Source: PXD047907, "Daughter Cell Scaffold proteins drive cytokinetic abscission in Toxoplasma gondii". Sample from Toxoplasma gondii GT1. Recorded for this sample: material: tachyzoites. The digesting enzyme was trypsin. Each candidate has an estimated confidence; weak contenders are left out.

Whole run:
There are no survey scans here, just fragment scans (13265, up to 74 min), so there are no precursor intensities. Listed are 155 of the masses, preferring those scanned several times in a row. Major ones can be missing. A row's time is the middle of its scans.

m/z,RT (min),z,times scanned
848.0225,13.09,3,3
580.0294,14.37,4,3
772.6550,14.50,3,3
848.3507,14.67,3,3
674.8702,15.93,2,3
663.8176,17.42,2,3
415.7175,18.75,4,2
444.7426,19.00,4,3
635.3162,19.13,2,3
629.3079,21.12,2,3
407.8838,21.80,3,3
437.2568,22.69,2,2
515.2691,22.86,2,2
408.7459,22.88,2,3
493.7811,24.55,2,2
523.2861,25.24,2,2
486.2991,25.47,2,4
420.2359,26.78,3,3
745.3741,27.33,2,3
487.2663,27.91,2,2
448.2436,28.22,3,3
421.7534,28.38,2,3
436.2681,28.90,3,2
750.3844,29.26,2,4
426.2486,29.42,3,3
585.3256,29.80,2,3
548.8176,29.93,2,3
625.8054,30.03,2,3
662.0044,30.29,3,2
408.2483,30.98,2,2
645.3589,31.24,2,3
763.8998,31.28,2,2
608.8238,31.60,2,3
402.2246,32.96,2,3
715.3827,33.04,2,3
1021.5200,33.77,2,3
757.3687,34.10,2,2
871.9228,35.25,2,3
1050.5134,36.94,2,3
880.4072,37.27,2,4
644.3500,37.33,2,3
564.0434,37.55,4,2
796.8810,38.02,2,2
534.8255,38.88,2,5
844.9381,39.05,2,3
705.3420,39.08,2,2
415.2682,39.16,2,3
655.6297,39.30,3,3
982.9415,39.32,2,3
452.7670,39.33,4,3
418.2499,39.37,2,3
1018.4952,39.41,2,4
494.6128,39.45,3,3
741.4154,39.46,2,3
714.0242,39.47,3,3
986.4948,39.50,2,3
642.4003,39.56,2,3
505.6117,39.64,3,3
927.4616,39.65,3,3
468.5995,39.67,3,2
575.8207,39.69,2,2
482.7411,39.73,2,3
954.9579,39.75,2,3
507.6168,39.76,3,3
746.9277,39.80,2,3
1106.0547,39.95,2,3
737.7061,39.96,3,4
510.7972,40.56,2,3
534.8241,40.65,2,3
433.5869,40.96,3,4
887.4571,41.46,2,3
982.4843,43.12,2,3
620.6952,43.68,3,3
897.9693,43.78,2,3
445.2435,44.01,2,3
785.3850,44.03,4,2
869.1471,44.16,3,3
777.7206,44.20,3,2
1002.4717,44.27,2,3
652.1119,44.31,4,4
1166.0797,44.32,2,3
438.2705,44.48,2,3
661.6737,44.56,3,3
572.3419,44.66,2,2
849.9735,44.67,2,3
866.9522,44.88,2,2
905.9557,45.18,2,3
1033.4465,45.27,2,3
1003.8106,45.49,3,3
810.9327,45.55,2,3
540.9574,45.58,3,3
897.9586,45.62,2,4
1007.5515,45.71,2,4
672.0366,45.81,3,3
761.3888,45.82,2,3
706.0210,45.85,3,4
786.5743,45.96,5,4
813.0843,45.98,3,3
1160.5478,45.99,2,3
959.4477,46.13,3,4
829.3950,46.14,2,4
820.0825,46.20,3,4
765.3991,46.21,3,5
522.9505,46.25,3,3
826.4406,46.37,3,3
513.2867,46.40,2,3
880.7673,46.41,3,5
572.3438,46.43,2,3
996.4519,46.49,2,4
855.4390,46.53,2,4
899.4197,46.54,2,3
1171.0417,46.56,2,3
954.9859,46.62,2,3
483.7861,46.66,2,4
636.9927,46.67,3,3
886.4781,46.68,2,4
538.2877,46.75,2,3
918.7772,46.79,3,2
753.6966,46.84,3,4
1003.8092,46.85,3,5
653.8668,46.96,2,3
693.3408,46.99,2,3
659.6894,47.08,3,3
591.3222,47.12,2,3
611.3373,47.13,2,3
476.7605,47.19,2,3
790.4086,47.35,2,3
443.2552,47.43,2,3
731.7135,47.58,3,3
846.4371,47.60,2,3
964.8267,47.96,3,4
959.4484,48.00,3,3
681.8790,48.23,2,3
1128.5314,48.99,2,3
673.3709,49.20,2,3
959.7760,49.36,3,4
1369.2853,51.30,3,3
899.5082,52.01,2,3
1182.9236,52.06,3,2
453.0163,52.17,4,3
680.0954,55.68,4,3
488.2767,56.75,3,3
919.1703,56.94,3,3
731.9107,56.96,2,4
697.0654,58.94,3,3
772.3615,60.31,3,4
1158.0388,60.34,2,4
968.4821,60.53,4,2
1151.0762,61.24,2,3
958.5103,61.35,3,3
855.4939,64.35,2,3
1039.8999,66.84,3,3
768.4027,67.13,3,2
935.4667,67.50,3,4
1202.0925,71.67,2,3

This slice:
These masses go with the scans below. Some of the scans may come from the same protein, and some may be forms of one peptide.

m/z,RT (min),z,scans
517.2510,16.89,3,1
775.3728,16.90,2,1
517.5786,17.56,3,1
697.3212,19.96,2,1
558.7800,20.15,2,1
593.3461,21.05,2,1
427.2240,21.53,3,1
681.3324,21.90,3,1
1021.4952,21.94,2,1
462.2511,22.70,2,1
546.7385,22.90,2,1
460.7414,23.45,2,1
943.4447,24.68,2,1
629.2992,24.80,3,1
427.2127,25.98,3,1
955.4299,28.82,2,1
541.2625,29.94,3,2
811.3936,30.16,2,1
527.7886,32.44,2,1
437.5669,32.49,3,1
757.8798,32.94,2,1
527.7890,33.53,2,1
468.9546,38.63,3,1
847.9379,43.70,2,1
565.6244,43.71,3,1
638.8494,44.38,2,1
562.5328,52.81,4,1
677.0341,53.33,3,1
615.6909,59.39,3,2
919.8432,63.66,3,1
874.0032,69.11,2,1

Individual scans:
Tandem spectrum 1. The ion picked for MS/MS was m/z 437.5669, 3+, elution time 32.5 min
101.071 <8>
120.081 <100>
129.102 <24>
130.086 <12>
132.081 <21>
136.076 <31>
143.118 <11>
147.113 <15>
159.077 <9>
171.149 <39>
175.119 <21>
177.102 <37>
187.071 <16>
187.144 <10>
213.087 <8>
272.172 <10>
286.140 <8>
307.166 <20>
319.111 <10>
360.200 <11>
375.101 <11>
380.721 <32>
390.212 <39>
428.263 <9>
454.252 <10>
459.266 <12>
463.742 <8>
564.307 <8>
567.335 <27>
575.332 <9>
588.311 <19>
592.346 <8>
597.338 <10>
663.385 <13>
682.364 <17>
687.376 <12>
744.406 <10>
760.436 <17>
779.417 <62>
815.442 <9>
Top hit: VVDAFPDLAHAR
Certainty: secure, 99%
Not ruled out: -
From: a variant or close relative of Coatomer subunit beta (Q9U4N3)
Matched peaks: 120.08 [immonium F], 159.08 [internal DA-CO], 171.15 [a2], 175.12 [y1], 187.07 [internal DA], 213.09 [internal PD], 286.14 [internal VDA], 390.21 [y7++], 454.25 [y4], 463.74 [y8++], 567.34 [y5], 682.36 [y6], 779.42 [y7]

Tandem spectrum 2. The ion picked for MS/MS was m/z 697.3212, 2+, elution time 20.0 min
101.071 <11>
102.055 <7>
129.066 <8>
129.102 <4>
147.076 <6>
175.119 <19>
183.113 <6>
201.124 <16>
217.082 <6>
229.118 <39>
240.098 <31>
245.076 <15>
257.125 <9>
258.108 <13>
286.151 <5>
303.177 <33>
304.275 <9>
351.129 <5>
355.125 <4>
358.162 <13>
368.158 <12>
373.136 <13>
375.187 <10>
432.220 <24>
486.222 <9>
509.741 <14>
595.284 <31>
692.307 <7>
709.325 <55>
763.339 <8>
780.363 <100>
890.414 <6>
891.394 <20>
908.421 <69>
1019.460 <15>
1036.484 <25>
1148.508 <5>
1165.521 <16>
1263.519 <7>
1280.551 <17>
Top hit: IDEQQANYEQR
Certainty: secure, 99%
Not ruled out: -
From: Microneme protein MIC10 (TGGT1_250710, A0A125YLT8)
Matched peaks: 101.07 [immonium Q], 102.06 [immonium E], 175.12 [y1], 201.12 [a2], 217.08 [internal DE-CO], 229.12 [b2], 240.10 [internal EQ-H2O], 245.08 [internal DE], 257.13 [internal QQ], 258.11 [internal EQ], 286.15 [y2-NH3], 303.18 [y2], 355.13 [internal DEQ-H2O], 358.16 [b3], 373.14 [internal DEQ], 432.22 [y3], 486.22 [b4], 509.74 [y8-H2O++], 595.28 [y4], 709.33 [y5], 763.34 [y6-NH3], 780.36 [y6], 890.41 [y7-H2O], 891.39 [y7-NH3], 908.42 [y7], 1019.46 [y8-NH3], 1036.48 [y8], 1165.52 [y9], 1263.52 [y10-NH3], 1280.55 [y10]

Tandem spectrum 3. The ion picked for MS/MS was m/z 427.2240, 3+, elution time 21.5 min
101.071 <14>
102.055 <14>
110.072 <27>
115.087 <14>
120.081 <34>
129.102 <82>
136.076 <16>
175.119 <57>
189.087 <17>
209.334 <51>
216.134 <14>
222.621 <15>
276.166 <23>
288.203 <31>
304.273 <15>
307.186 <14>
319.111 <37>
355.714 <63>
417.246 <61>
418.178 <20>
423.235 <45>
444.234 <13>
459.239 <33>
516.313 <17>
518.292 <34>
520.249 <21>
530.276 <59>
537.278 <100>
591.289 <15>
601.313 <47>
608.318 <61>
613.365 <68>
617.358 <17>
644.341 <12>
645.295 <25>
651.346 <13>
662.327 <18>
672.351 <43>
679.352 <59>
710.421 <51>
Top hit: KLGC[+57.0215]AAAANFTR
Certainty: secure, 99%
Not ruled out: -
From: Proteasome subunit beta (TGGT1_254900, A0A125YJ26)
Matched peaks: 120.08 [immonium F], 175.12 [y1], 276.17 [y2], 423.24 [y3], 459.24 [b4], 520.25 [y4-NH3], 530.28 [b5], 537.28 [y4], 591.29 [y5-NH3], 601.31 [b6], 608.32 [y5], 662.33 [y6-NH3], 672.35 [b7], 679.35 [y6]
Further peaks fit a co-eluting peptide: QNLSKPPVIER (3+, m/z 427.58): 417.25 [y3], 516.31 [y4], 613.37 [y5], 710.42 [y6]

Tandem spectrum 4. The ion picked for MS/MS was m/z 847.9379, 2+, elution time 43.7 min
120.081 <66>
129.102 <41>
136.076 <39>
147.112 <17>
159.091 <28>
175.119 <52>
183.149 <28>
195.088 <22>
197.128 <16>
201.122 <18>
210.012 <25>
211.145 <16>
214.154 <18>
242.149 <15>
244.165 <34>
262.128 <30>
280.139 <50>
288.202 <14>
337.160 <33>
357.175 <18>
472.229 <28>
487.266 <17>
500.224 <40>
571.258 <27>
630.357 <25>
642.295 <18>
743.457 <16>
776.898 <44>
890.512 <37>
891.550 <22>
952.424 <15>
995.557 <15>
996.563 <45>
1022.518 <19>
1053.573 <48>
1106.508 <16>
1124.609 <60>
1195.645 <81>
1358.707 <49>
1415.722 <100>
Top hit: AAHGYAAYFLGGLLDR
Certainty: secure, 99%
Not ruled out: -
From: Proteasome subunit beta (TGGT1_254900, A0A125YJ26)
Matched peaks: 120.08 [immonium F], 136.08 [immonium Y], 175.12 [y1], 195.09 [internal HG], 262.13 [b3-H2O], 280.14 [b3], 337.16 [b4], 472.23 [a5], 500.22 [b5], 571.26 [b6], 630.36 [y6], 642.30 [b7], 776.90 [y14++], 890.51 [y8], 952.42 [b9], 1053.57 [y9], 1124.61 [y10], 1195.65 [y11], 1358.71 [y12], 1415.72 [y13]

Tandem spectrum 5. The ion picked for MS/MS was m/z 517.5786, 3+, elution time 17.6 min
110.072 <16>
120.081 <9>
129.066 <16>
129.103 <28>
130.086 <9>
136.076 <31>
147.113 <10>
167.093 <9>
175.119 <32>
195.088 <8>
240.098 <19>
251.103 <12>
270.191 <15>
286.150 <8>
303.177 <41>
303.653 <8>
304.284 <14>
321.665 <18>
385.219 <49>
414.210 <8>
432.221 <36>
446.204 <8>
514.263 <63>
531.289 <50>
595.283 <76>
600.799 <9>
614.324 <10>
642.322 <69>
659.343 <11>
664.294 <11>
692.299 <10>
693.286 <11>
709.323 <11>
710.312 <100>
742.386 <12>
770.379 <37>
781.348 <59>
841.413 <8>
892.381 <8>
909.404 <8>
Compared with scan 2, this peptide measures about 157.09 Da heavier. The peaks in common include scan 2's y1, y2, y3 and y4.
Top hit: RIDEQQAN[+0.9840]YEQR
Certainty: secure, 99%
Not ruled out: -
From: Microneme protein MIC10 (TGGT1_250710, A0A125YLT8)
Matched peaks: 136.08 [immonium Y], 175.12 [y1], 270.19 [b2], 286.15 [y2-NH3], 303.18 [y2], 321.67 [b5++], 385.22 [b3], 414.21 [y3-H2O], 432.22 [y3], 446.20 [y7-H2O++], 514.26 [b4], 595.28 [y4], 614.32 [a5], 642.32 [b5], 692.30 [y5-H2O], 693.29 [y5-NH3], 710.31 [y5], 742.39 [a6], 770.38 [b6], 781.35 [y6], 841.41 [b7], 892.38 [y7-NH3], 909.40 [y7]

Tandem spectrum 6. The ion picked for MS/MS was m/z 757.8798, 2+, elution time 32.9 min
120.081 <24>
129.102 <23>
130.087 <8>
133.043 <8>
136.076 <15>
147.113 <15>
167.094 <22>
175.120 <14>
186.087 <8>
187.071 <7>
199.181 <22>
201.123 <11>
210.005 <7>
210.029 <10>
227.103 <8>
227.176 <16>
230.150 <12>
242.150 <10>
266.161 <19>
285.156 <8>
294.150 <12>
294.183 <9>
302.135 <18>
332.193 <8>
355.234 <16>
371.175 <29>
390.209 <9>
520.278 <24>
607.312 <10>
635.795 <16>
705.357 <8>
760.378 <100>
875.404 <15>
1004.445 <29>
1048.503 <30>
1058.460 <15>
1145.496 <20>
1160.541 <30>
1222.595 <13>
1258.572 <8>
Top hit: LLQGVEDPC[+57.0215]LSQR
Certainty: probable, 90%
Not ruled out: -
From: CNH domain-containing protein (TGGT1_315530, S7VV57)
Matched peaks: 133.04 [immonium C(cam)], 175.12 [y1], 199.18 [a2], 227.18 [b2], 285.16 [internal QGV], 355.23 [b3], 371.18 [internal PC[+57.0215]L], 390.21 [y3], 635.80 [y11-H2O++], 760.38 [y6], 875.40 [y7], 1004.45 [y8], 1160.54 [y10]

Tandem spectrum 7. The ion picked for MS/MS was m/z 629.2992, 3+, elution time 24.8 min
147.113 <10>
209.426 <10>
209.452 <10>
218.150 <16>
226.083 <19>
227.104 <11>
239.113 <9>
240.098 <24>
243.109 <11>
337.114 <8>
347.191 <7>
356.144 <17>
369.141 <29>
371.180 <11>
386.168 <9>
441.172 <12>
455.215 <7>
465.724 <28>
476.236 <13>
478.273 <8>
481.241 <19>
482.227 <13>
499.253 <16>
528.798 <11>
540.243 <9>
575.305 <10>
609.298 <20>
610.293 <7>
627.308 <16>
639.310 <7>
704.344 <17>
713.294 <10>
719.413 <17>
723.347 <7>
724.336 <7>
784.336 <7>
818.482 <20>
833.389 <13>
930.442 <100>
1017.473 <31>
Top hit: QQELQNQSPEEVEEAK
Certainty: secure, 99%
Not ruled out: -
From: Microneme protein MIC10 (TGGT1_250710, A0A125YLT8)
Matched peaks: 147.11 [y1], 218.15 [y2], 227.10 [internal PE], 239.11 [b2-H2O], 240.10 [b2-NH3], 243.11 [internal QN], 347.19 [y3], 356.14 [internal PEE], 369.14 [b3-NH3], 386.17 [b3], 455.22 [internal PEEV], 465.72 [y8++], 476.24 [y4], 481.24 [b4-H2O], 482.23 [b4-NH3], 499.25 [b4], 575.31 [y5], 609.30 [b5-H2O], 627.31 [b5], 704.34 [y6], 713.29 [internal PEEVEE], 723.35 [b6-H2O], 833.39 [y7], 930.44 [y8], 1017.47 [y9]

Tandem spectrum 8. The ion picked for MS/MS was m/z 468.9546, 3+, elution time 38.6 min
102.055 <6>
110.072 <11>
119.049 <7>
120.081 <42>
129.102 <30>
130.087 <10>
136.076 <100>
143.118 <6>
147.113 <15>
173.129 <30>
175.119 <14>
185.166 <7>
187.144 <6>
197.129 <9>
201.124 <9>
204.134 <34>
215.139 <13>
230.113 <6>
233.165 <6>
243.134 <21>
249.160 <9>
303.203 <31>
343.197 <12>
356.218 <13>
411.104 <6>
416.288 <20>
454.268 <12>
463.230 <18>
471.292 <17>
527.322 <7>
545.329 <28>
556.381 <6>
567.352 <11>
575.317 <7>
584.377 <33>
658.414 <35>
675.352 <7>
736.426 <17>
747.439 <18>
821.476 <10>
Top hit: KLTQLYLEIVGK
Certainty: secure, 99%
Not ruled out: -
From: Coatomer subunit beta (Q9U4N3)
Matched peaks: 102.06 [immonium E], 129.10 [y1-H2O], 130.09 [y1-NH3], 136.08 [immonium Y], 147.11 [y1], 187.14 [internal LT-CO], 197.13 [internal LT-H2O], 204.13 [y2], 215.14 [internal LT], 230.11 [internal TQ], 243.13 [internal LE], 303.20 [y3], 343.20 [internal LTQ], 356.22 [internal LEI], 416.29 [y4], 454.27 [b4-NH3], 471.29 [b4], 527.32 [y5-H2O], 545.33 [y5], 556.38 [a5], 567.35 [b5-NH3], 584.38 [b5], 658.41 [y6], 747.44 [b6], 821.48 [y7]

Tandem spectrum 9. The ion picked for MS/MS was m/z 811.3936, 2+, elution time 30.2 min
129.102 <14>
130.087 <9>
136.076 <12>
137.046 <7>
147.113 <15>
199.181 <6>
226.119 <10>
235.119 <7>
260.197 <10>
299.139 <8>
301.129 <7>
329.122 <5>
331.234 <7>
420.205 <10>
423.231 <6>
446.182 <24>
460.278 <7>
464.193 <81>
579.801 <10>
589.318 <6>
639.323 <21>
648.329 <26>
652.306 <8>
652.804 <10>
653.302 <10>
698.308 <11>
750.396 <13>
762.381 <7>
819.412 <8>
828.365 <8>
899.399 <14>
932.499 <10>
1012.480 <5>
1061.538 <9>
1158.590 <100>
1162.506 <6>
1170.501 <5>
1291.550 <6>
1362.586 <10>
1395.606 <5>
Top hit: YYHPELTEEEALK
Certainty: secure, 99%
Not ruled out: -
From: Proteasome subunit beta (TGGT1_254900, A0A125YJ26)
Matched peaks: 129.10 [y1-H2O], 130.09 [y1-NH3], 136.08 [immonium Y], 147.11 [y1], 235.12 [internal HP], 260.20 [y2], 299.14 [a2], 301.13 [internal YH], 331.23 [y3], 446.18 [b3-H2O], 460.28 [y4], 464.19 [b3], 579.80 [y10++], 589.32 [y5], 639.32 [y11-H2O++], 648.33 [y11++], 819.41 [y7], 932.50 [y8], 1061.54 [y9], 1158.59 [y10], 1162.51 [b9], 1291.55 [b10], 1362.59 [b11]

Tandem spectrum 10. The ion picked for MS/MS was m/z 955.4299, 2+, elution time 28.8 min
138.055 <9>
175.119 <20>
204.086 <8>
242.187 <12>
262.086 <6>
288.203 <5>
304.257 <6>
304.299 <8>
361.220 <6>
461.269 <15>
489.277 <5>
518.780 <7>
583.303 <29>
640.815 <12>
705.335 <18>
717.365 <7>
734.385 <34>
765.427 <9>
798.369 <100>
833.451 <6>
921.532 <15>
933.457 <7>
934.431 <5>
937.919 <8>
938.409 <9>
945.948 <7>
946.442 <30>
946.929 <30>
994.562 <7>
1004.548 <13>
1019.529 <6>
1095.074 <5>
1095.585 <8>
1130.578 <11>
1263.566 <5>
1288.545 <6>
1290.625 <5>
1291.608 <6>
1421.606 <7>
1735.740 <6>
Top hit: AAGDGEEDEDRYLQSVR
Certainty: secure, 99%
Not ruled out: -
From: Coatomer subunit beta (Q9U4N3)
Matched peaks: 175.12 [y1], 361.22 [y3], 489.28 [y4], 518.78 [y8++], 583.30 [y9++], 640.82 [y10++], 705.34 [y11++], 765.43 [y6], 798.37 [y13++], 921.53 [y7], 946.93 [parent-NH3++], 1019.53 [y8-NH3], 1735.74 [b16]

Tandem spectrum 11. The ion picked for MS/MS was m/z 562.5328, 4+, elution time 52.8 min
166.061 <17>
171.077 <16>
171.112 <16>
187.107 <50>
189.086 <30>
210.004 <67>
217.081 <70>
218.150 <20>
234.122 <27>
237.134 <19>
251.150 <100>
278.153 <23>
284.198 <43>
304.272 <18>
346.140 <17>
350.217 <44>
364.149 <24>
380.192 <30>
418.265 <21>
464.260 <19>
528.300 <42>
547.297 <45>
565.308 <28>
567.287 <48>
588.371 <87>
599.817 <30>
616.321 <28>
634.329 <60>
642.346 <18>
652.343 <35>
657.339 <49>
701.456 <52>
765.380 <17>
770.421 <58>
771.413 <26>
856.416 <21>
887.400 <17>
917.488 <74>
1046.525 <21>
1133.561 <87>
Top hit: IHVNTSFTDVSEFLEHLMK
Certainty: secure, 99%
Not ruled out: -
From: Coatomer subunit beta (Q9U4N3)
Matched peaks: 171.08 [internal TS-H2O], 187.11 [internal VS], 189.09 [internal TS], 217.08 [internal TD], 237.13 [internal HV], 251.15 [b2], 278.15 [y2], 346.14 [internal FTD-H2O], 350.22 [b3], 364.15 [internal FTD], 380.19 [internal LEH], 464.26 [b4], 528.30 [y4], 547.30 [b5-H2O], 565.31 [b5], 567.29 [y9++], 634.33 [b6-H2O], 652.34 [b6], 657.34 [y5], 770.42 [y6], 917.49 [y7], 1046.53 [y8], 1133.56 [y9]

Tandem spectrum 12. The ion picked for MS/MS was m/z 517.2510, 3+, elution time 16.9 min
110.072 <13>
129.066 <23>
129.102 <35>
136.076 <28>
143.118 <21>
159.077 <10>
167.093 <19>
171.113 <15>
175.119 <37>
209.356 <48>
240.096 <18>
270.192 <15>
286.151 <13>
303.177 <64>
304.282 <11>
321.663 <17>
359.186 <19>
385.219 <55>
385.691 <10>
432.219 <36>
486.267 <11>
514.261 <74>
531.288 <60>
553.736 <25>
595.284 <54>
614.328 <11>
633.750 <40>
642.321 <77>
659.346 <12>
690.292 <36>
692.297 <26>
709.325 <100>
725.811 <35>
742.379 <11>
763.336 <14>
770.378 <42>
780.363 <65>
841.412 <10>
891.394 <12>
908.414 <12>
Relative to scan 5, this peptide measures about 0.98 Da lighter. Shared peaks include scan 5's b5, b5++, b6, b7, y1, y2, y3 and y4. Moved by the same mass: that scan's y5 to 709.33, y6 to 780.36, y7 to 908.41.
Top hit: RIDEQQANYEQR
Certainty: secure, 99%
Not ruled out: -
From: Microneme protein MIC10 (TGGT1_250710, A0A125YLT8)
Matched peaks: 136.08 [immonium Y], 175.12 [y1], 270.19 [b2], 286.15 [y2-NH3], 303.18 [y2], 321.66 [b5++], 385.22 [b3], 385.69 [b6++], 432.22 [y3], 486.27 [a4], 514.26 [b4], 595.28 [y4], 614.33 [a5], 642.32 [b5], 692.30 [y5-NH3], 709.33 [y5], 742.38 [a6], 763.34 [y6-NH3], 770.38 [b6], 780.36 [y6], 841.41 [b7], 891.39 [y7-NH3], 908.41 [y7]

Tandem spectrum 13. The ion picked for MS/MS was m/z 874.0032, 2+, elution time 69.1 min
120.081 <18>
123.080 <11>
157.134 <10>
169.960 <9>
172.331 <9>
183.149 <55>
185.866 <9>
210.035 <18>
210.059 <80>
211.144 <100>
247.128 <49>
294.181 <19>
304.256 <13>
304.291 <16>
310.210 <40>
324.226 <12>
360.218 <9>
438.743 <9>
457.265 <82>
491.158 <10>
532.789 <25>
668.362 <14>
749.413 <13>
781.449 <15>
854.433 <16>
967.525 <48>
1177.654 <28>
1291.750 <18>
Top hit: WPAAVVTELPLLPLVE
Certainty: probable, 90%
Not ruled out: -
From: ubiquitinyl hydrolase 1 (TGGT1_286800, S7UN57)
Matched peaks: 247.13 [y2], 310.21 [internal PLV], 324.23 [internal LPL], 360.22 [y3], 457.27 [y4], 854.43 [b8], 967.53 [b9], 1177.65 [b11]

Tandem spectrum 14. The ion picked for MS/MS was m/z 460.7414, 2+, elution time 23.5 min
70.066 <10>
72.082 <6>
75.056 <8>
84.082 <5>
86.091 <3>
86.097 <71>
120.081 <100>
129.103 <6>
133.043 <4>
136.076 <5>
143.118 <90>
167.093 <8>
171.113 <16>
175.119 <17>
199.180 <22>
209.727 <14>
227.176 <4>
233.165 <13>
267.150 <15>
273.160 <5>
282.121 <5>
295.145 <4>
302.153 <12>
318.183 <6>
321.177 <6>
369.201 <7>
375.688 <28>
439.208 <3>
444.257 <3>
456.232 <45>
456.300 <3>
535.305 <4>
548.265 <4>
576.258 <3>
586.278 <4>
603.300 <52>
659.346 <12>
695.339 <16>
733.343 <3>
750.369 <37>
Top hit: no peptide assigned

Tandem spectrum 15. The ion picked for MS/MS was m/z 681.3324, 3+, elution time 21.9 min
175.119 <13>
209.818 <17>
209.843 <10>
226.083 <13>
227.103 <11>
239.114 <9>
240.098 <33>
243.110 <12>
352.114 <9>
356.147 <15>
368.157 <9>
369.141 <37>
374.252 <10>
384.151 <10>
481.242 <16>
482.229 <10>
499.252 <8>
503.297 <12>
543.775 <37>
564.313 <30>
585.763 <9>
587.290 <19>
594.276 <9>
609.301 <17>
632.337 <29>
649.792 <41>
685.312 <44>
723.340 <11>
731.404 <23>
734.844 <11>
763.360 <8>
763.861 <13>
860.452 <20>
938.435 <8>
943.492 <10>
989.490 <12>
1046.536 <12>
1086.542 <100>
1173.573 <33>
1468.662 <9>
Relative to scan 7, the neutral mass is about 156.10 Da heavier. Recurring here: that scan's b4. Moved by the same mass: that scan's y2 to 374.25 (y3 here), y3 to 503.30 (y4 here), y4 to 632.34 (y5 here), y5 to 731.40 (y6 here), y6 to 860.45 (y7 here).
Top hit: QQELQNQSPEEVEEAKR
Certainty: secure, 99%
Not ruled out: -
From: Microneme protein MIC10 (TGGT1_250710, A0A125YLT8)
Matched peaks: 175.12 [y1], 227.10 [internal PE], 239.11 [b2-H2O], 240.10 [b2-NH3], 243.11 [internal QN], 356.15 [internal PEE], 368.16 [b3-H2O], 369.14 [b3-NH3], 374.25 [y3], 481.24 [b4-H2O], 482.23 [b4-NH3], 499.25 [b4], 503.30 [y4], 543.78 [y9++], 587.29 [y10++], 609.30 [b5-H2O], 632.34 [y5], 723.34 [b6-H2O], 731.40 [y6], 763.36 [y13-H2O++], 763.86 [y13-NH3++], 860.45 [y7], 938.44 [b8-H2O], 989.49 [y8], 1086.54 [y9], 1173.57 [y10]

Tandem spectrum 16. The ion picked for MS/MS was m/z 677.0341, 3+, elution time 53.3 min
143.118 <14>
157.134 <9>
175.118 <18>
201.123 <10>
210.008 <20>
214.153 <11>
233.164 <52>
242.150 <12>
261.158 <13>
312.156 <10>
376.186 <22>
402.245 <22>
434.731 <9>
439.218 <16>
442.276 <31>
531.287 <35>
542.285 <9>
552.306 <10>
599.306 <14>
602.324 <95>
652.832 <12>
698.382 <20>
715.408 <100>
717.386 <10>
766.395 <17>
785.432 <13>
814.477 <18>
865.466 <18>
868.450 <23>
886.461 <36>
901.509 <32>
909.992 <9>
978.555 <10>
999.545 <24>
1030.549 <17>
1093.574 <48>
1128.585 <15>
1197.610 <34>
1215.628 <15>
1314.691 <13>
Top hit: LADRLESTLESVLAEVQR
Certainty: secure, 99%
Not ruled out: -
From: Conserved oligomeric Golgi complex subunit 7 (TGGT1_242030, S7USA5)
Matched peaks: 157.13 [a2], 175.12 [y1], 402.25 [y3], 434.73 [b8-H2O++], 531.29 [y4], 599.31 [b11-H2O++], 602.32 [y5], 698.38 [b6], 715.41 [y6], 814.48 [y7], 865.47 [y15++], 868.45 [b8-H2O], 886.46 [b8], 901.51 [y8], 999.55 [b9], 1030.55 [y9], 1128.59 [b10], 1197.61 [b11-H2O], 1215.63 [b11], 1314.69 [b12]

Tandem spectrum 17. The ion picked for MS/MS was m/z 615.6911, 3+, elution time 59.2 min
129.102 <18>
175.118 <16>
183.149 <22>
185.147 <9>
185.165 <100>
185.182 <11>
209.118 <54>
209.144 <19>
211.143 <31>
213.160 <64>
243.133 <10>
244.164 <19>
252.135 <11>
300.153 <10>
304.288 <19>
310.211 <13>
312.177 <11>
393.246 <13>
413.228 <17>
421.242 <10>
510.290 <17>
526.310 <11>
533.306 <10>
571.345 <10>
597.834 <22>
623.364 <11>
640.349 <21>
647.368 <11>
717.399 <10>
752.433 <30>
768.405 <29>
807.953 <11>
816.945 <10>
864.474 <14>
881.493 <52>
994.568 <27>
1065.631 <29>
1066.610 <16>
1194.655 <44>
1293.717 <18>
Top hit: VLEPLVEAILQNLTHR
Certainty: secure, 99%
Not ruled out: -
From: Coatomer subunit beta (Q9U4N3)
Matched peaks: 175.12 [y1], 183.15 [internal PL-CO], 185.17 [a2], 211.14 [internal PL], 213.16 [b2], 243.13 [internal LE], 300.15 [internal VEA], 310.21 [internal PLV], 312.18 [y2], 413.23 [y3], 421.24 [b4-H2O], 510.29 [internal PLVEA], 526.31 [y4], 533.31 [y9++], 597.83 [y10++], 640.35 [y5], 647.37 [y11++], 752.43 [y13++], 768.41 [y6], 807.95 [y14-H2O++], 816.95 [y14++], 864.47 [y7-NH3], 881.49 [y7], 994.57 [y8], 1065.63 [y9], 1194.66 [y10], 1293.72 [y11]

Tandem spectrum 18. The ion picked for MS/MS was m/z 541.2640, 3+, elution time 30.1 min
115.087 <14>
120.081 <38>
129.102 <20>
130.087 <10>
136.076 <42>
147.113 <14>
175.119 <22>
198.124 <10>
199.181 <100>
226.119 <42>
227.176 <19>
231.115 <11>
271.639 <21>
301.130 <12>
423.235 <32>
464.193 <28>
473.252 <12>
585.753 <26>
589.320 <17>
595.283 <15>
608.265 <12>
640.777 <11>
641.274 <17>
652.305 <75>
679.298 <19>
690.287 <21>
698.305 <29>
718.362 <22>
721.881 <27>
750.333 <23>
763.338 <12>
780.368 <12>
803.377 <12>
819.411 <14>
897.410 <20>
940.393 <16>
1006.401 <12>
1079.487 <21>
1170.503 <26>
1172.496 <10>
The same neutral mass as scan 9, in a different charge state and at about the same time. Recurring here: that scan's b3, y1, y5 and y7.
Top hit: YYHPELTEEEALK
Certainty: secure, 99%
Not ruled out: -
From: Proteasome subunit beta (TGGT1_254900, A0A125YJ26)
Matched peaks: 129.10 [y1-H2O], 130.09 [y1-NH3], 136.08 [immonium Y], 147.11 [y1], 464.19 [b3], 589.32 [y5], 690.29 [b5], 718.36 [y6], 803.38 [b6], 819.41 [y7]

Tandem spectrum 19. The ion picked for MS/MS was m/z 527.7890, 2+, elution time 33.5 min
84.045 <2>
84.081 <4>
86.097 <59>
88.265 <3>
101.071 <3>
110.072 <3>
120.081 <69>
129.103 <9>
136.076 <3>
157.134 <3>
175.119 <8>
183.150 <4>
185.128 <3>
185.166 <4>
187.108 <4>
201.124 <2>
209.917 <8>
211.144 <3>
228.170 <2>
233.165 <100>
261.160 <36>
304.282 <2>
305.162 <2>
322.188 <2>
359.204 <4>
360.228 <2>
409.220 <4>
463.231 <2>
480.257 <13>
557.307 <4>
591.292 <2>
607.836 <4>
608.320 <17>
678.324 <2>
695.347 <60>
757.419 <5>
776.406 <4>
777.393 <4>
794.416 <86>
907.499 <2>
Top hit: FIVSQASFR
Certainty: secure, 99%
Not ruled out: -
From: Proteasome subunit beta (TGGT1_254900, A0A125YJ26)
Matched peaks: 84.05 [immonium Q-NH3], 86.10 [immonium L/I], 101.07 [immonium Q], 120.08 [immonium F], 175.12 [y1], 187.11 [internal VS], 233.17 [a2], 261.16 [b2], 305.16 [y2-NH3], 322.19 [y2], 360.23 [b3], 409.22 [y3], 463.23 [y4-NH3], 480.26 [y4], 557.31 [b5-H2O], 591.29 [y5-NH3], 608.32 [y5], 678.32 [y6-NH3], 695.35 [y6], 776.41 [y7-H2O], 777.39 [y7-NH3], 794.42 [y7], 907.50 [y8]

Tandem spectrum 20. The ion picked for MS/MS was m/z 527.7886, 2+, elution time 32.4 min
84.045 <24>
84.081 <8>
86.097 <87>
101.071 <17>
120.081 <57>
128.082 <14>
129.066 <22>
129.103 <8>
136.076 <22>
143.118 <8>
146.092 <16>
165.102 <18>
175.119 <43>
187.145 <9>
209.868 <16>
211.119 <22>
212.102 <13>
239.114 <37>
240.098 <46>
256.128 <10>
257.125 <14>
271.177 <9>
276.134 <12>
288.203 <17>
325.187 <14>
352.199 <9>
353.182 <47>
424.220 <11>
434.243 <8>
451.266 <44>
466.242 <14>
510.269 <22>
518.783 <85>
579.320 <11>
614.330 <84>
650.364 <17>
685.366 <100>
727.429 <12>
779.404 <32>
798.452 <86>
Top hit: QQLAYYLR
Certainty: secure, 99%
Not ruled out: -
From: Proteasome subunit beta (TGGT1_254900, A0A125YJ26)
Matched peaks: 84.05 [immonium Q-NH3], 86.10 [immonium L/I], 101.07 [a1], 136.08 [immonium Y], 175.12 [y1], 239.11 [b2-H2O], 240.10 [b2-NH3], 257.13 [b2], 271.18 [y2-NH3], 288.20 [y2], 352.20 [b3-H2O], 353.18 [b3-NH3], 424.22 [b4-NH3], 434.24 [y3-NH3], 451.27 [y3], 518.78 [parent-H2O++], 614.33 [y4], 685.37 [y5], 798.45 [y6]

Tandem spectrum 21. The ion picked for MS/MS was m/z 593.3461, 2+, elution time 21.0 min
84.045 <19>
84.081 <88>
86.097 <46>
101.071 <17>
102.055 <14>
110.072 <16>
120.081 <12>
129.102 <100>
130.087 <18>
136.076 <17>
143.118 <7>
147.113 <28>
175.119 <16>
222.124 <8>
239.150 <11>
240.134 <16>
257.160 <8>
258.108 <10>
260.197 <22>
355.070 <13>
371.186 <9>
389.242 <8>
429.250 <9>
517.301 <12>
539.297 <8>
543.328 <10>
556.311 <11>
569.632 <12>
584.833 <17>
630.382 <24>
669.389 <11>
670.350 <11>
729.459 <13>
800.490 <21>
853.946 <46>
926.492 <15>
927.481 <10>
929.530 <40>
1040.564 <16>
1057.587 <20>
Top hit: KQEAVIQELK
Certainty: secure, 99%
Not ruled out: -
From: Microneme protein MIC10 (TGGT1_250710, A0A125YLT8)
Matched peaks: 84.05 [immonium E-H2O], 84.08 [immonium K-NH3], 86.10 [immonium L/I], 101.07 [immonium Q], 102.06 [immonium E], 129.10 [y1-H2O], 130.09 [y1-NH3], 147.11 [y1], 239.15 [b2-H2O], 240.13 [b2-NH3], 257.16 [b2], 258.11 [internal QE], 260.20 [y2], 389.24 [y3], 517.30 [y4], 556.31 [b5], 584.83 [parent-NH3++], 630.38 [y5], 669.39 [b6], 729.46 [y6], 800.49 [y7], 926.49 [b8], 929.53 [y8], 1040.56 [y9-NH3], 1057.59 [y9]

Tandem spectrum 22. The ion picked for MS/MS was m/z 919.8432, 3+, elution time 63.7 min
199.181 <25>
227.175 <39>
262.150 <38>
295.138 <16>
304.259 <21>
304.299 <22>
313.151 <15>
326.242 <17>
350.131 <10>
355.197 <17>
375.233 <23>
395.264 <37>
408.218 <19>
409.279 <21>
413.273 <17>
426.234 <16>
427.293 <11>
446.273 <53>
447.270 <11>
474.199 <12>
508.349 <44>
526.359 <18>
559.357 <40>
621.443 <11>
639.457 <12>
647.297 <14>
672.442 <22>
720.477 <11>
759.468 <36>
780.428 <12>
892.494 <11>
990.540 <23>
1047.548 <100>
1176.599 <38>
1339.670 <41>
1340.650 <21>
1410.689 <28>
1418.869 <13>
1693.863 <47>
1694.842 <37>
Top hit: LIVSILPNTLPSVAYEGAC[+57.0215]SLLALSR
Certainty: secure, 99%
Not ruled out: -
From: Coatomer subunit beta (Q9U4N3)
Matched peaks: 199.18 [a2], 227.18 [b2], 262.15 [y2], 295.14 [internal PNT-H2O], 313.15 [internal PNT], 326.24 [b3], 355.20 [internal PSVA], 375.23 [y3], 395.26 [b4-H2O], 413.27 [b4], 426.23 [internal LPNT], 446.27 [y4], 508.35 [b5-H2O], 526.36 [b5], 559.36 [y5], 621.44 [b6-H2O], 672.44 [y6], 759.47 [y7], 990.54 [y9], 1047.55 [y10], 1176.60 [y11], 1339.67 [y12], 1410.69 [y13], 1418.87 [b14], 1693.86 [y16]

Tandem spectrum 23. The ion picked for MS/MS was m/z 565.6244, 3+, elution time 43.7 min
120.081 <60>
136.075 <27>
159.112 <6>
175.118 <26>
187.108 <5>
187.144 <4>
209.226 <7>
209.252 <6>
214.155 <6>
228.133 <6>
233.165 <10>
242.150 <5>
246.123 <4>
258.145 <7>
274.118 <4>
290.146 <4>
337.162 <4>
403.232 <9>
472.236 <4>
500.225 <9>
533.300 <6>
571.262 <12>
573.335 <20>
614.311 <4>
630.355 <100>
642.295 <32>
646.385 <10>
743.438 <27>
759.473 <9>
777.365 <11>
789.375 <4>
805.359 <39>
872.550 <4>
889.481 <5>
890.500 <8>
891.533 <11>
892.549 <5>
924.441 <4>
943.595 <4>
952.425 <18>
The same neutral mass as scan 4, at another charge and at about the same time. Recurring here: that scan's b4, b5, b6, b7, b9, y1, y6 and y8.
Top hit: AAHGYAAYFLGGLLDR
Certainty: secure, 99%
Not ruled out: -
From: Proteasome subunit beta (TGGT1_254900, A0A125YJ26)
Matched peaks: 120.08 [immonium F], 136.08 [immonium Y], 175.12 [y1], 228.13 [internal LGG], 290.15 [y2], 337.16 [b4], 403.23 [y3], 500.23 [b5], 571.26 [b6], 573.34 [y5], 630.36 [y6], 642.30 [b7], 743.44 [y7], 777.37 [a8], 805.36 [b8], 890.50 [y8], 952.43 [b9]

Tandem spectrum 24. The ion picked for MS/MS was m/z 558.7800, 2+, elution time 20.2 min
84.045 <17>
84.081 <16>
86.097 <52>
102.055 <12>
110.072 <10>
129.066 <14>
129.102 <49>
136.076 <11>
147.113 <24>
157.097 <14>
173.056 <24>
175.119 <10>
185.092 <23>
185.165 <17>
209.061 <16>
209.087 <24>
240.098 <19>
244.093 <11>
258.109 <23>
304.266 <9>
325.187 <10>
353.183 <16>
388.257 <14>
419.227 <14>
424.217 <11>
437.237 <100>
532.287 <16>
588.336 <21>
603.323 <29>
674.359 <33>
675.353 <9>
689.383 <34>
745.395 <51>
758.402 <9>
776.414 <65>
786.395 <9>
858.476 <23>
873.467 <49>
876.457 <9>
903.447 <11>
Top hit: GDAPSTAELQK
Certainty: secure, 99%
Not ruled out: -
From: Coatomer subunit beta (Q9U4N3)
Matched peaks: 84.05 [immonium E-H2O], 84.08 [immonium K-NH3], 86.10 [immonium L/I], 102.06 [immonium E], 129.10 [y1-H2O], 147.11 [y1], 157.10 [internal PS-CO], 173.06 [b2], 185.09 [internal PS], 244.09 [b3], 388.26 [y3], 437.24 [y8++], 588.34 [y5], 689.38 [y6], 758.40 [y7-H2O], 776.41 [y7], 873.47 [y8]
Further peaks fit a co-eluting peptide: EQIAAAAAAGSR (2+, m/z 558.29): 175.12 [y1], 258.11 [b2], 532.29 [y6], 603.32 [y7], 674.36 [y8], 745.40 [y9], 858.48 [y10]

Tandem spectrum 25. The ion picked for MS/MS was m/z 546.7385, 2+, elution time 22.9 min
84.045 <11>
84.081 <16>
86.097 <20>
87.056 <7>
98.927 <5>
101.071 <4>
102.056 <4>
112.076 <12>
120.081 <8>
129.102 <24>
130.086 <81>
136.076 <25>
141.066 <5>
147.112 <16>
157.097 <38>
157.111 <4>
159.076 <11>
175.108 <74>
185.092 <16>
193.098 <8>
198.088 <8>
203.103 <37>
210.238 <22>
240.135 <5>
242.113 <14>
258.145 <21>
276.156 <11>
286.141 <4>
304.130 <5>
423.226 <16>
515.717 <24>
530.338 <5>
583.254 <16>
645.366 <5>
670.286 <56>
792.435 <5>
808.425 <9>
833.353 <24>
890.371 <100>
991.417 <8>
Top hit: RENQC[+57.0215]EEK
Certainty: outside chance, 30%
Not ruled out: -
Matched peaks: 84.05 [immonium E-H2O], 84.08 [immonium K-NH3], 87.06 [immonium N], 101.07 [immonium Q], 102.06 [immonium E], 129.10 [y1-H2O], 130.09 [y1-NH3], 147.11 [y1], 258.15 [y2-H2O], 276.16 [y2]

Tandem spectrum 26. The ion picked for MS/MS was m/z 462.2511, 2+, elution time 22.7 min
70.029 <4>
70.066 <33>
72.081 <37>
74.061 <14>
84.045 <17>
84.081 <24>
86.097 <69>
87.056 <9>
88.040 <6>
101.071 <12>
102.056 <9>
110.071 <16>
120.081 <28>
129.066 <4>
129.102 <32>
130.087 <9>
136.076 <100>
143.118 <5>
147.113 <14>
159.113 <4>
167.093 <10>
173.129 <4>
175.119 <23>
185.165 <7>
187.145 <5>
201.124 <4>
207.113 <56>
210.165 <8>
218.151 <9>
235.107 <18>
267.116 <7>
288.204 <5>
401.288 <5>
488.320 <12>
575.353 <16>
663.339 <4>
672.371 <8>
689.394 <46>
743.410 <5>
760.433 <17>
Top hit: YANSSILR
Certainty: secure, 99%
Not ruled out: -
From: Proteasome subunit beta (TGGT1_254900, A0A125YJ26)
Matched peaks: 86.10 [immonium L/I], 87.06 [immonium N], 136.08 [immonium Y], 173.13 [internal SI-CO], 175.12 [y1], 201.12 [internal SI], 207.11 [a2], 235.11 [b2], 288.20 [y2], 401.29 [y3], 488.32 [y4], 575.35 [y5], 672.37 [y6-NH3], 689.39 [y6], 743.41 [y7-NH3], 760.43 [y7]

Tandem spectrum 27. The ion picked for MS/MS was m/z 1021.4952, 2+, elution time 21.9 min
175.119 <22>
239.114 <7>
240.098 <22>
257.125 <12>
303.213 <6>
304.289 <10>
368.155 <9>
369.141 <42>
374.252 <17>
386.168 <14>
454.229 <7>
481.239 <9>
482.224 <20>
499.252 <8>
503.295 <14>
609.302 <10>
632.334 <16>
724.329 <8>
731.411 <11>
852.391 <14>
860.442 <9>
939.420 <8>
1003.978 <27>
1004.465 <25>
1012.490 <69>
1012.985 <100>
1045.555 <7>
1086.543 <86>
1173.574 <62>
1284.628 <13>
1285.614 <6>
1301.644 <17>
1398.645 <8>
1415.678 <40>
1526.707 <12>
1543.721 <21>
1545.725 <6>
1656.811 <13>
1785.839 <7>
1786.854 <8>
The same neutral mass as scan 15, in a different charge state and at about the same time. Shared peaks include scan 15's y1, y3, y4, y5, y6, y7, y9 and y10.
Top hit: QQELQNQSPEEVEEAKR
Certainty: secure, 99%
Not ruled out: -
From: Microneme protein MIC10 (TGGT1_250710, A0A125YLT8)
Matched peaks: 175.12 [y1], 239.11 [b2-H2O], 240.10 [b2-NH3], 257.13 [b2], 303.21 [y2], 368.16 [b3-H2O], 369.14 [b3-NH3], 374.25 [y3], 386.17 [b3], 481.24 [b4-H2O], 482.22 [b4-NH3], 499.25 [b4], 503.30 [y4], 609.30 [b5-H2O], 632.33 [y5], 724.33 [b6-NH3], 731.41 [y6], 852.39 [b7-NH3], 860.44 [y7], 939.42 [b8-NH3], 1012.49 [parent-H2O++], 1012.99 [parent-NH3++], 1086.54 [y9], 1173.57 [y10], 1301.64 [y11], 1398.65 [y12-NH3], 1415.68 [y12], 1526.71 [y13-NH3], 1656.81 [y14]

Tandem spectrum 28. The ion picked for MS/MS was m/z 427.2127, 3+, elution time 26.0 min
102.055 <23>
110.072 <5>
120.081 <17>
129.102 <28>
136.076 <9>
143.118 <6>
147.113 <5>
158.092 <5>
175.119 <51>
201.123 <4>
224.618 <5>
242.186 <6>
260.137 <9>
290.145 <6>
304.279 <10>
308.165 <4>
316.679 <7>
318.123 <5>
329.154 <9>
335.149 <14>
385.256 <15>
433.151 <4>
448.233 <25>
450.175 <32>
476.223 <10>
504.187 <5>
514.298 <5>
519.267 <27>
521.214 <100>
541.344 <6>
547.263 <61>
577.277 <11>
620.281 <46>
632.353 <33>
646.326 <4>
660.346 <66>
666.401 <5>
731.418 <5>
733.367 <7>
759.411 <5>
Top hit: GRDFALVAC[+57.0215]DR
Certainty: secure, 99%
Not ruled out: -
From: Proteasome subunit beta (TGGT1_254900, A0A125YJ26)
Matched peaks: 120.08 [immonium F], 158.09 [y1-NH3], 175.12 [y1], 290.15 [y2], 329.15 [b3], 433.15 [y3-NH3], 448.23 [a4], 450.18 [y3], 476.22 [b4], 504.19 [y4-NH3], 519.27 [a5], 521.21 [y4], 547.26 [b5], 620.28 [y5], 632.35 [a6], 660.35 [b6], 731.42 [a7], 733.37 [y6], 759.41 [b7]

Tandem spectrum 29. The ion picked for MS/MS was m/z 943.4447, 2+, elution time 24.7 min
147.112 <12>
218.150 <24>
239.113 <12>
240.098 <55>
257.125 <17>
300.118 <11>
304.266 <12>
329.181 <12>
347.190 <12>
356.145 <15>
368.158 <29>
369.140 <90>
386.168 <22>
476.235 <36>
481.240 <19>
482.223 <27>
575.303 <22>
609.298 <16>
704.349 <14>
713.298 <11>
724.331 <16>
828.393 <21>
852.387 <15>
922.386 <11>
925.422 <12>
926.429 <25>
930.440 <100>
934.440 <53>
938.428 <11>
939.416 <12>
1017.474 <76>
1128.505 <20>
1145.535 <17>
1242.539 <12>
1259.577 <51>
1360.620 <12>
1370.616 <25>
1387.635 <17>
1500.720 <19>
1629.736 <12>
Same neutral mass as scan 7, in a different charge state and at about the same time. Recurring here: scan 7's y1, y2, y3, y4, y5, y6, y8 and y9.
Top hit: QQELQNQSPEEVEEAK
Certainty: secure, 99%
Not ruled out: -
From: Microneme protein MIC10 (TGGT1_250710, A0A125YLT8)
Matched peaks: 147.11 [y1], 218.15 [y2], 239.11 [b2-H2O], 240.10 [b2-NH3], 257.13 [b2], 329.18 [y3-H2O], 347.19 [y3], 356.15 [internal PEE], 368.16 [b3-H2O], 369.14 [b3-NH3], 386.17 [b3], 476.24 [y4], 481.24 [b4-H2O], 482.22 [b4-NH3], 575.30 [y5], 609.30 [b5-H2O], 704.35 [y6], 713.30 [internal PEEVEE], 724.33 [b6-NH3], 852.39 [b7-NH3], 930.44 [y8], 934.44 [parent-H2O++], 938.43 [b8-H2O], 939.42 [b8-NH3], 1017.47 [y9], 1128.51 [y10-NH3], 1145.54 [y10], 1242.54 [y11-NH3], 1259.58 [y11], 1370.62 [y12-NH3], 1387.64 [y12], 1500.72 [y13]

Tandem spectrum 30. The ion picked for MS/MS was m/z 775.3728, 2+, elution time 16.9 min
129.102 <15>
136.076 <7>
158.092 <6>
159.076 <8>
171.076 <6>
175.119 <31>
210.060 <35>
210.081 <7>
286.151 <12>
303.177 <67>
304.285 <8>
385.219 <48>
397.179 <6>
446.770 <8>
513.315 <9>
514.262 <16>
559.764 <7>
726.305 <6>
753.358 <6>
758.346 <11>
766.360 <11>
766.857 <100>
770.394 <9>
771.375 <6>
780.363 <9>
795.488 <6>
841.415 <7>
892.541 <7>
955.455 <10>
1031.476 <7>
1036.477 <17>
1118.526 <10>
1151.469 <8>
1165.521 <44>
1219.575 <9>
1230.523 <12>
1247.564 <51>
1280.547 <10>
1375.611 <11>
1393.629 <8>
Same neutral mass as scan 12, at another charge and at about the same time. The peaks in common include that scan's b3, b4, b7, y1, y2 and y6.
Top hit: RIDEQQANYEQR
Certainty: secure, 99%
Not ruled out: -
From: Microneme protein MIC10 (TGGT1_250710, A0A125YLT8)
Matched peaks: 136.08 [immonium Y], 158.09 [y1-NH3], 175.12 [y1], 286.15 [y2-NH3], 303.18 [y2], 385.22 [b3], 514.26 [b4], 559.76 [b9++], 753.36 [b6-NH3], 766.36 [parent-H2O++], 766.86 [parent-NH3++], 780.36 [y6], 841.42 [b7], 955.46 [b8], 1036.48 [y8], 1118.53 [b9], 1165.52 [y9], 1219.58 [a10], 1247.56 [b10], 1280.55 [y10], 1375.61 [b11], 1393.63 [y11]

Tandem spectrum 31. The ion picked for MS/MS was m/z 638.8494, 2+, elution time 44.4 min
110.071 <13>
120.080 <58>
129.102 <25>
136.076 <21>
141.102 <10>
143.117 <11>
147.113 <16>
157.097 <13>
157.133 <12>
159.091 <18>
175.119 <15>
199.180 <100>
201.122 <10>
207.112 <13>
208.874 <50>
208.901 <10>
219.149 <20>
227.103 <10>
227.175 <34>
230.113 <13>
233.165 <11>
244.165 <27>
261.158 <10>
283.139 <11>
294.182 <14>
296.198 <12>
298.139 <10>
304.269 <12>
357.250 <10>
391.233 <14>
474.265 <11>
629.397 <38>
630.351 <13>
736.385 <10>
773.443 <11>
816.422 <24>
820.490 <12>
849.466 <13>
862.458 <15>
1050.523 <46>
Top hit: IISFWSADLPK
Certainty: secure, 99%
Not ruled out: -
From: CNH domain-containing protein (TGGT1_315530, S7VV57)
Matched peaks: 120.08 [immonium F], 129.10 [y1-H2O], 147.11 [y1], 159.09 [immonium W], 199.18 [a2], 201.12 [internal IS], 227.18 [b2], 244.17 [y2], 296.20 [b3-H2O], 357.25 [y3], 630.35 [y6], 816.42 [y7], 1050.52 [y9]

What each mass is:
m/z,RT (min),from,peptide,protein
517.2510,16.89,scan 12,RIDEQQANYEQR,Microneme protein MIC10 (A0A125YLT8)
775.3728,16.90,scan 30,RIDEQQANYEQR,Microneme protein MIC10 (A0A125YLT8)
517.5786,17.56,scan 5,RIDEQQAN[+0.9840]YEQR,Microneme protein MIC10 (A0A125YLT8)
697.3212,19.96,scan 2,IDEQQANYEQR,Microneme protein MIC10 (A0A125YLT8)
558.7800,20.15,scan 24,GDAPSTAELQK,Coatomer subunit beta (Q9U4N3)
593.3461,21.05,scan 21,KQEAVIQELK,Microneme protein MIC10 (A0A125YLT8)
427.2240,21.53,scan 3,KLGC[+57.0215]AAAANFTR,Proteasome subunit beta (A0A125YJ26)
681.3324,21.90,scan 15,QQELQNQSPEEVEEAKR,Microneme protein MIC10 (A0A125YLT8)
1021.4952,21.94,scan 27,QQELQNQSPEEVEEAKR,Microneme protein MIC10 (A0A125YLT8)
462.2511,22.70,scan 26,YANSSILR,Proteasome subunit beta (A0A125YJ26)
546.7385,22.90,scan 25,RENQC[+57.0215]EEK (only a guess),-
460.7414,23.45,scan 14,unknown,-
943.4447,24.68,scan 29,QQELQNQSPEEVEEAK,Microneme protein MIC10 (A0A125YLT8)
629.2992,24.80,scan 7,QQELQNQSPEEVEEAK,Microneme protein MIC10 (A0A125YLT8)
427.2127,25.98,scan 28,GRDFALVAC[+57.0215]DR,Proteasome subunit beta (A0A125YJ26)
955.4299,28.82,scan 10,AAGDGEEDEDRYLQSVR,Coatomer subunit beta (Q9U4N3)
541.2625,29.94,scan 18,YYHPELTEEEALK,Proteasome subunit beta (A0A125YJ26)
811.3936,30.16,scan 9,YYHPELTEEEALK,Proteasome subunit beta (A0A125YJ26)
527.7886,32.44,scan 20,QQLAYYLR,Proteasome subunit beta (A0A125YJ26)
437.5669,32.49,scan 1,VVDAFPDLAHAR,a variant or close relative of Coatomer subunit beta (Q9U4N3)
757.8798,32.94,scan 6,LLQGVEDPC[+57.0215]LSQR,CNH domain-containing protein (S7VV57)
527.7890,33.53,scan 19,FIVSQASFR,Proteasome subunit beta (A0A125YJ26)
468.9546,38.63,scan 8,KLTQLYLEIVGK,Coatomer subunit beta (Q9U4N3)
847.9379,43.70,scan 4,AAHGYAAYFLGGLLDR,Proteasome subunit beta (A0A125YJ26)
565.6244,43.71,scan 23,AAHGYAAYFLGGLLDR,Proteasome subunit beta (A0A125YJ26)
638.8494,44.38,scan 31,IISFWSADLPK,CNH domain-containing protein (S7VV57)
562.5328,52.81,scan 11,IHVNTSFTDVSEFLEHLMK,Coatomer subunit beta (Q9U4N3)
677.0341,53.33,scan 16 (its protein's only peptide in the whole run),LADRLESTLESVLAEVQR,Conserved oligomeric Golgi complex subunit 7 (S7USA5) (rests on one peptide)
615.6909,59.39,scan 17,VLEPLVEAILQNLTHR,Coatomer subunit beta (Q9U4N3)
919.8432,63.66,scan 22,LIVSILPNTLPSVAYEGAC[+57.0215]SLLALSR,Coatomer subunit beta (Q9U4N3)
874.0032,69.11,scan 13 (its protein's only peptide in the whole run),WPAAVVTELPLLPLVE,ubiquitinyl hydrolase 1 (S7UN57) (rests on one peptide)

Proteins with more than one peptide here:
- Scans 1, 8, 10, 11, 17, 22 and 24: 7 peptides of Coatomer subunit beta (Q9U4N3) or of its close relatives.
- Scans 2, 5, 7, 12, 15, 21, 27, 29 and 30: 5 peptides of Microneme protein MIC10 (TGGT1_250710, A0A125YLT8). These scans cover residues 74-90, 109-118 and 136-147 of its 198 residues.
- Scans 3, 4, 9, 18, 19, 20, 23, 26 and 28: 7 peptides of Proteasome subunit beta (TGGT1_254900, A0A125YJ26). These scans cover residues 9-27, 74-93, 128-156 and 169-177 of its 191 residues.
- Scans 6 and 31: 2 peptides of CNH domain-containing protein (TGGT1_315530, S7VV57). These scans cover residues 389-399 and 679-691 of its 1145 residues.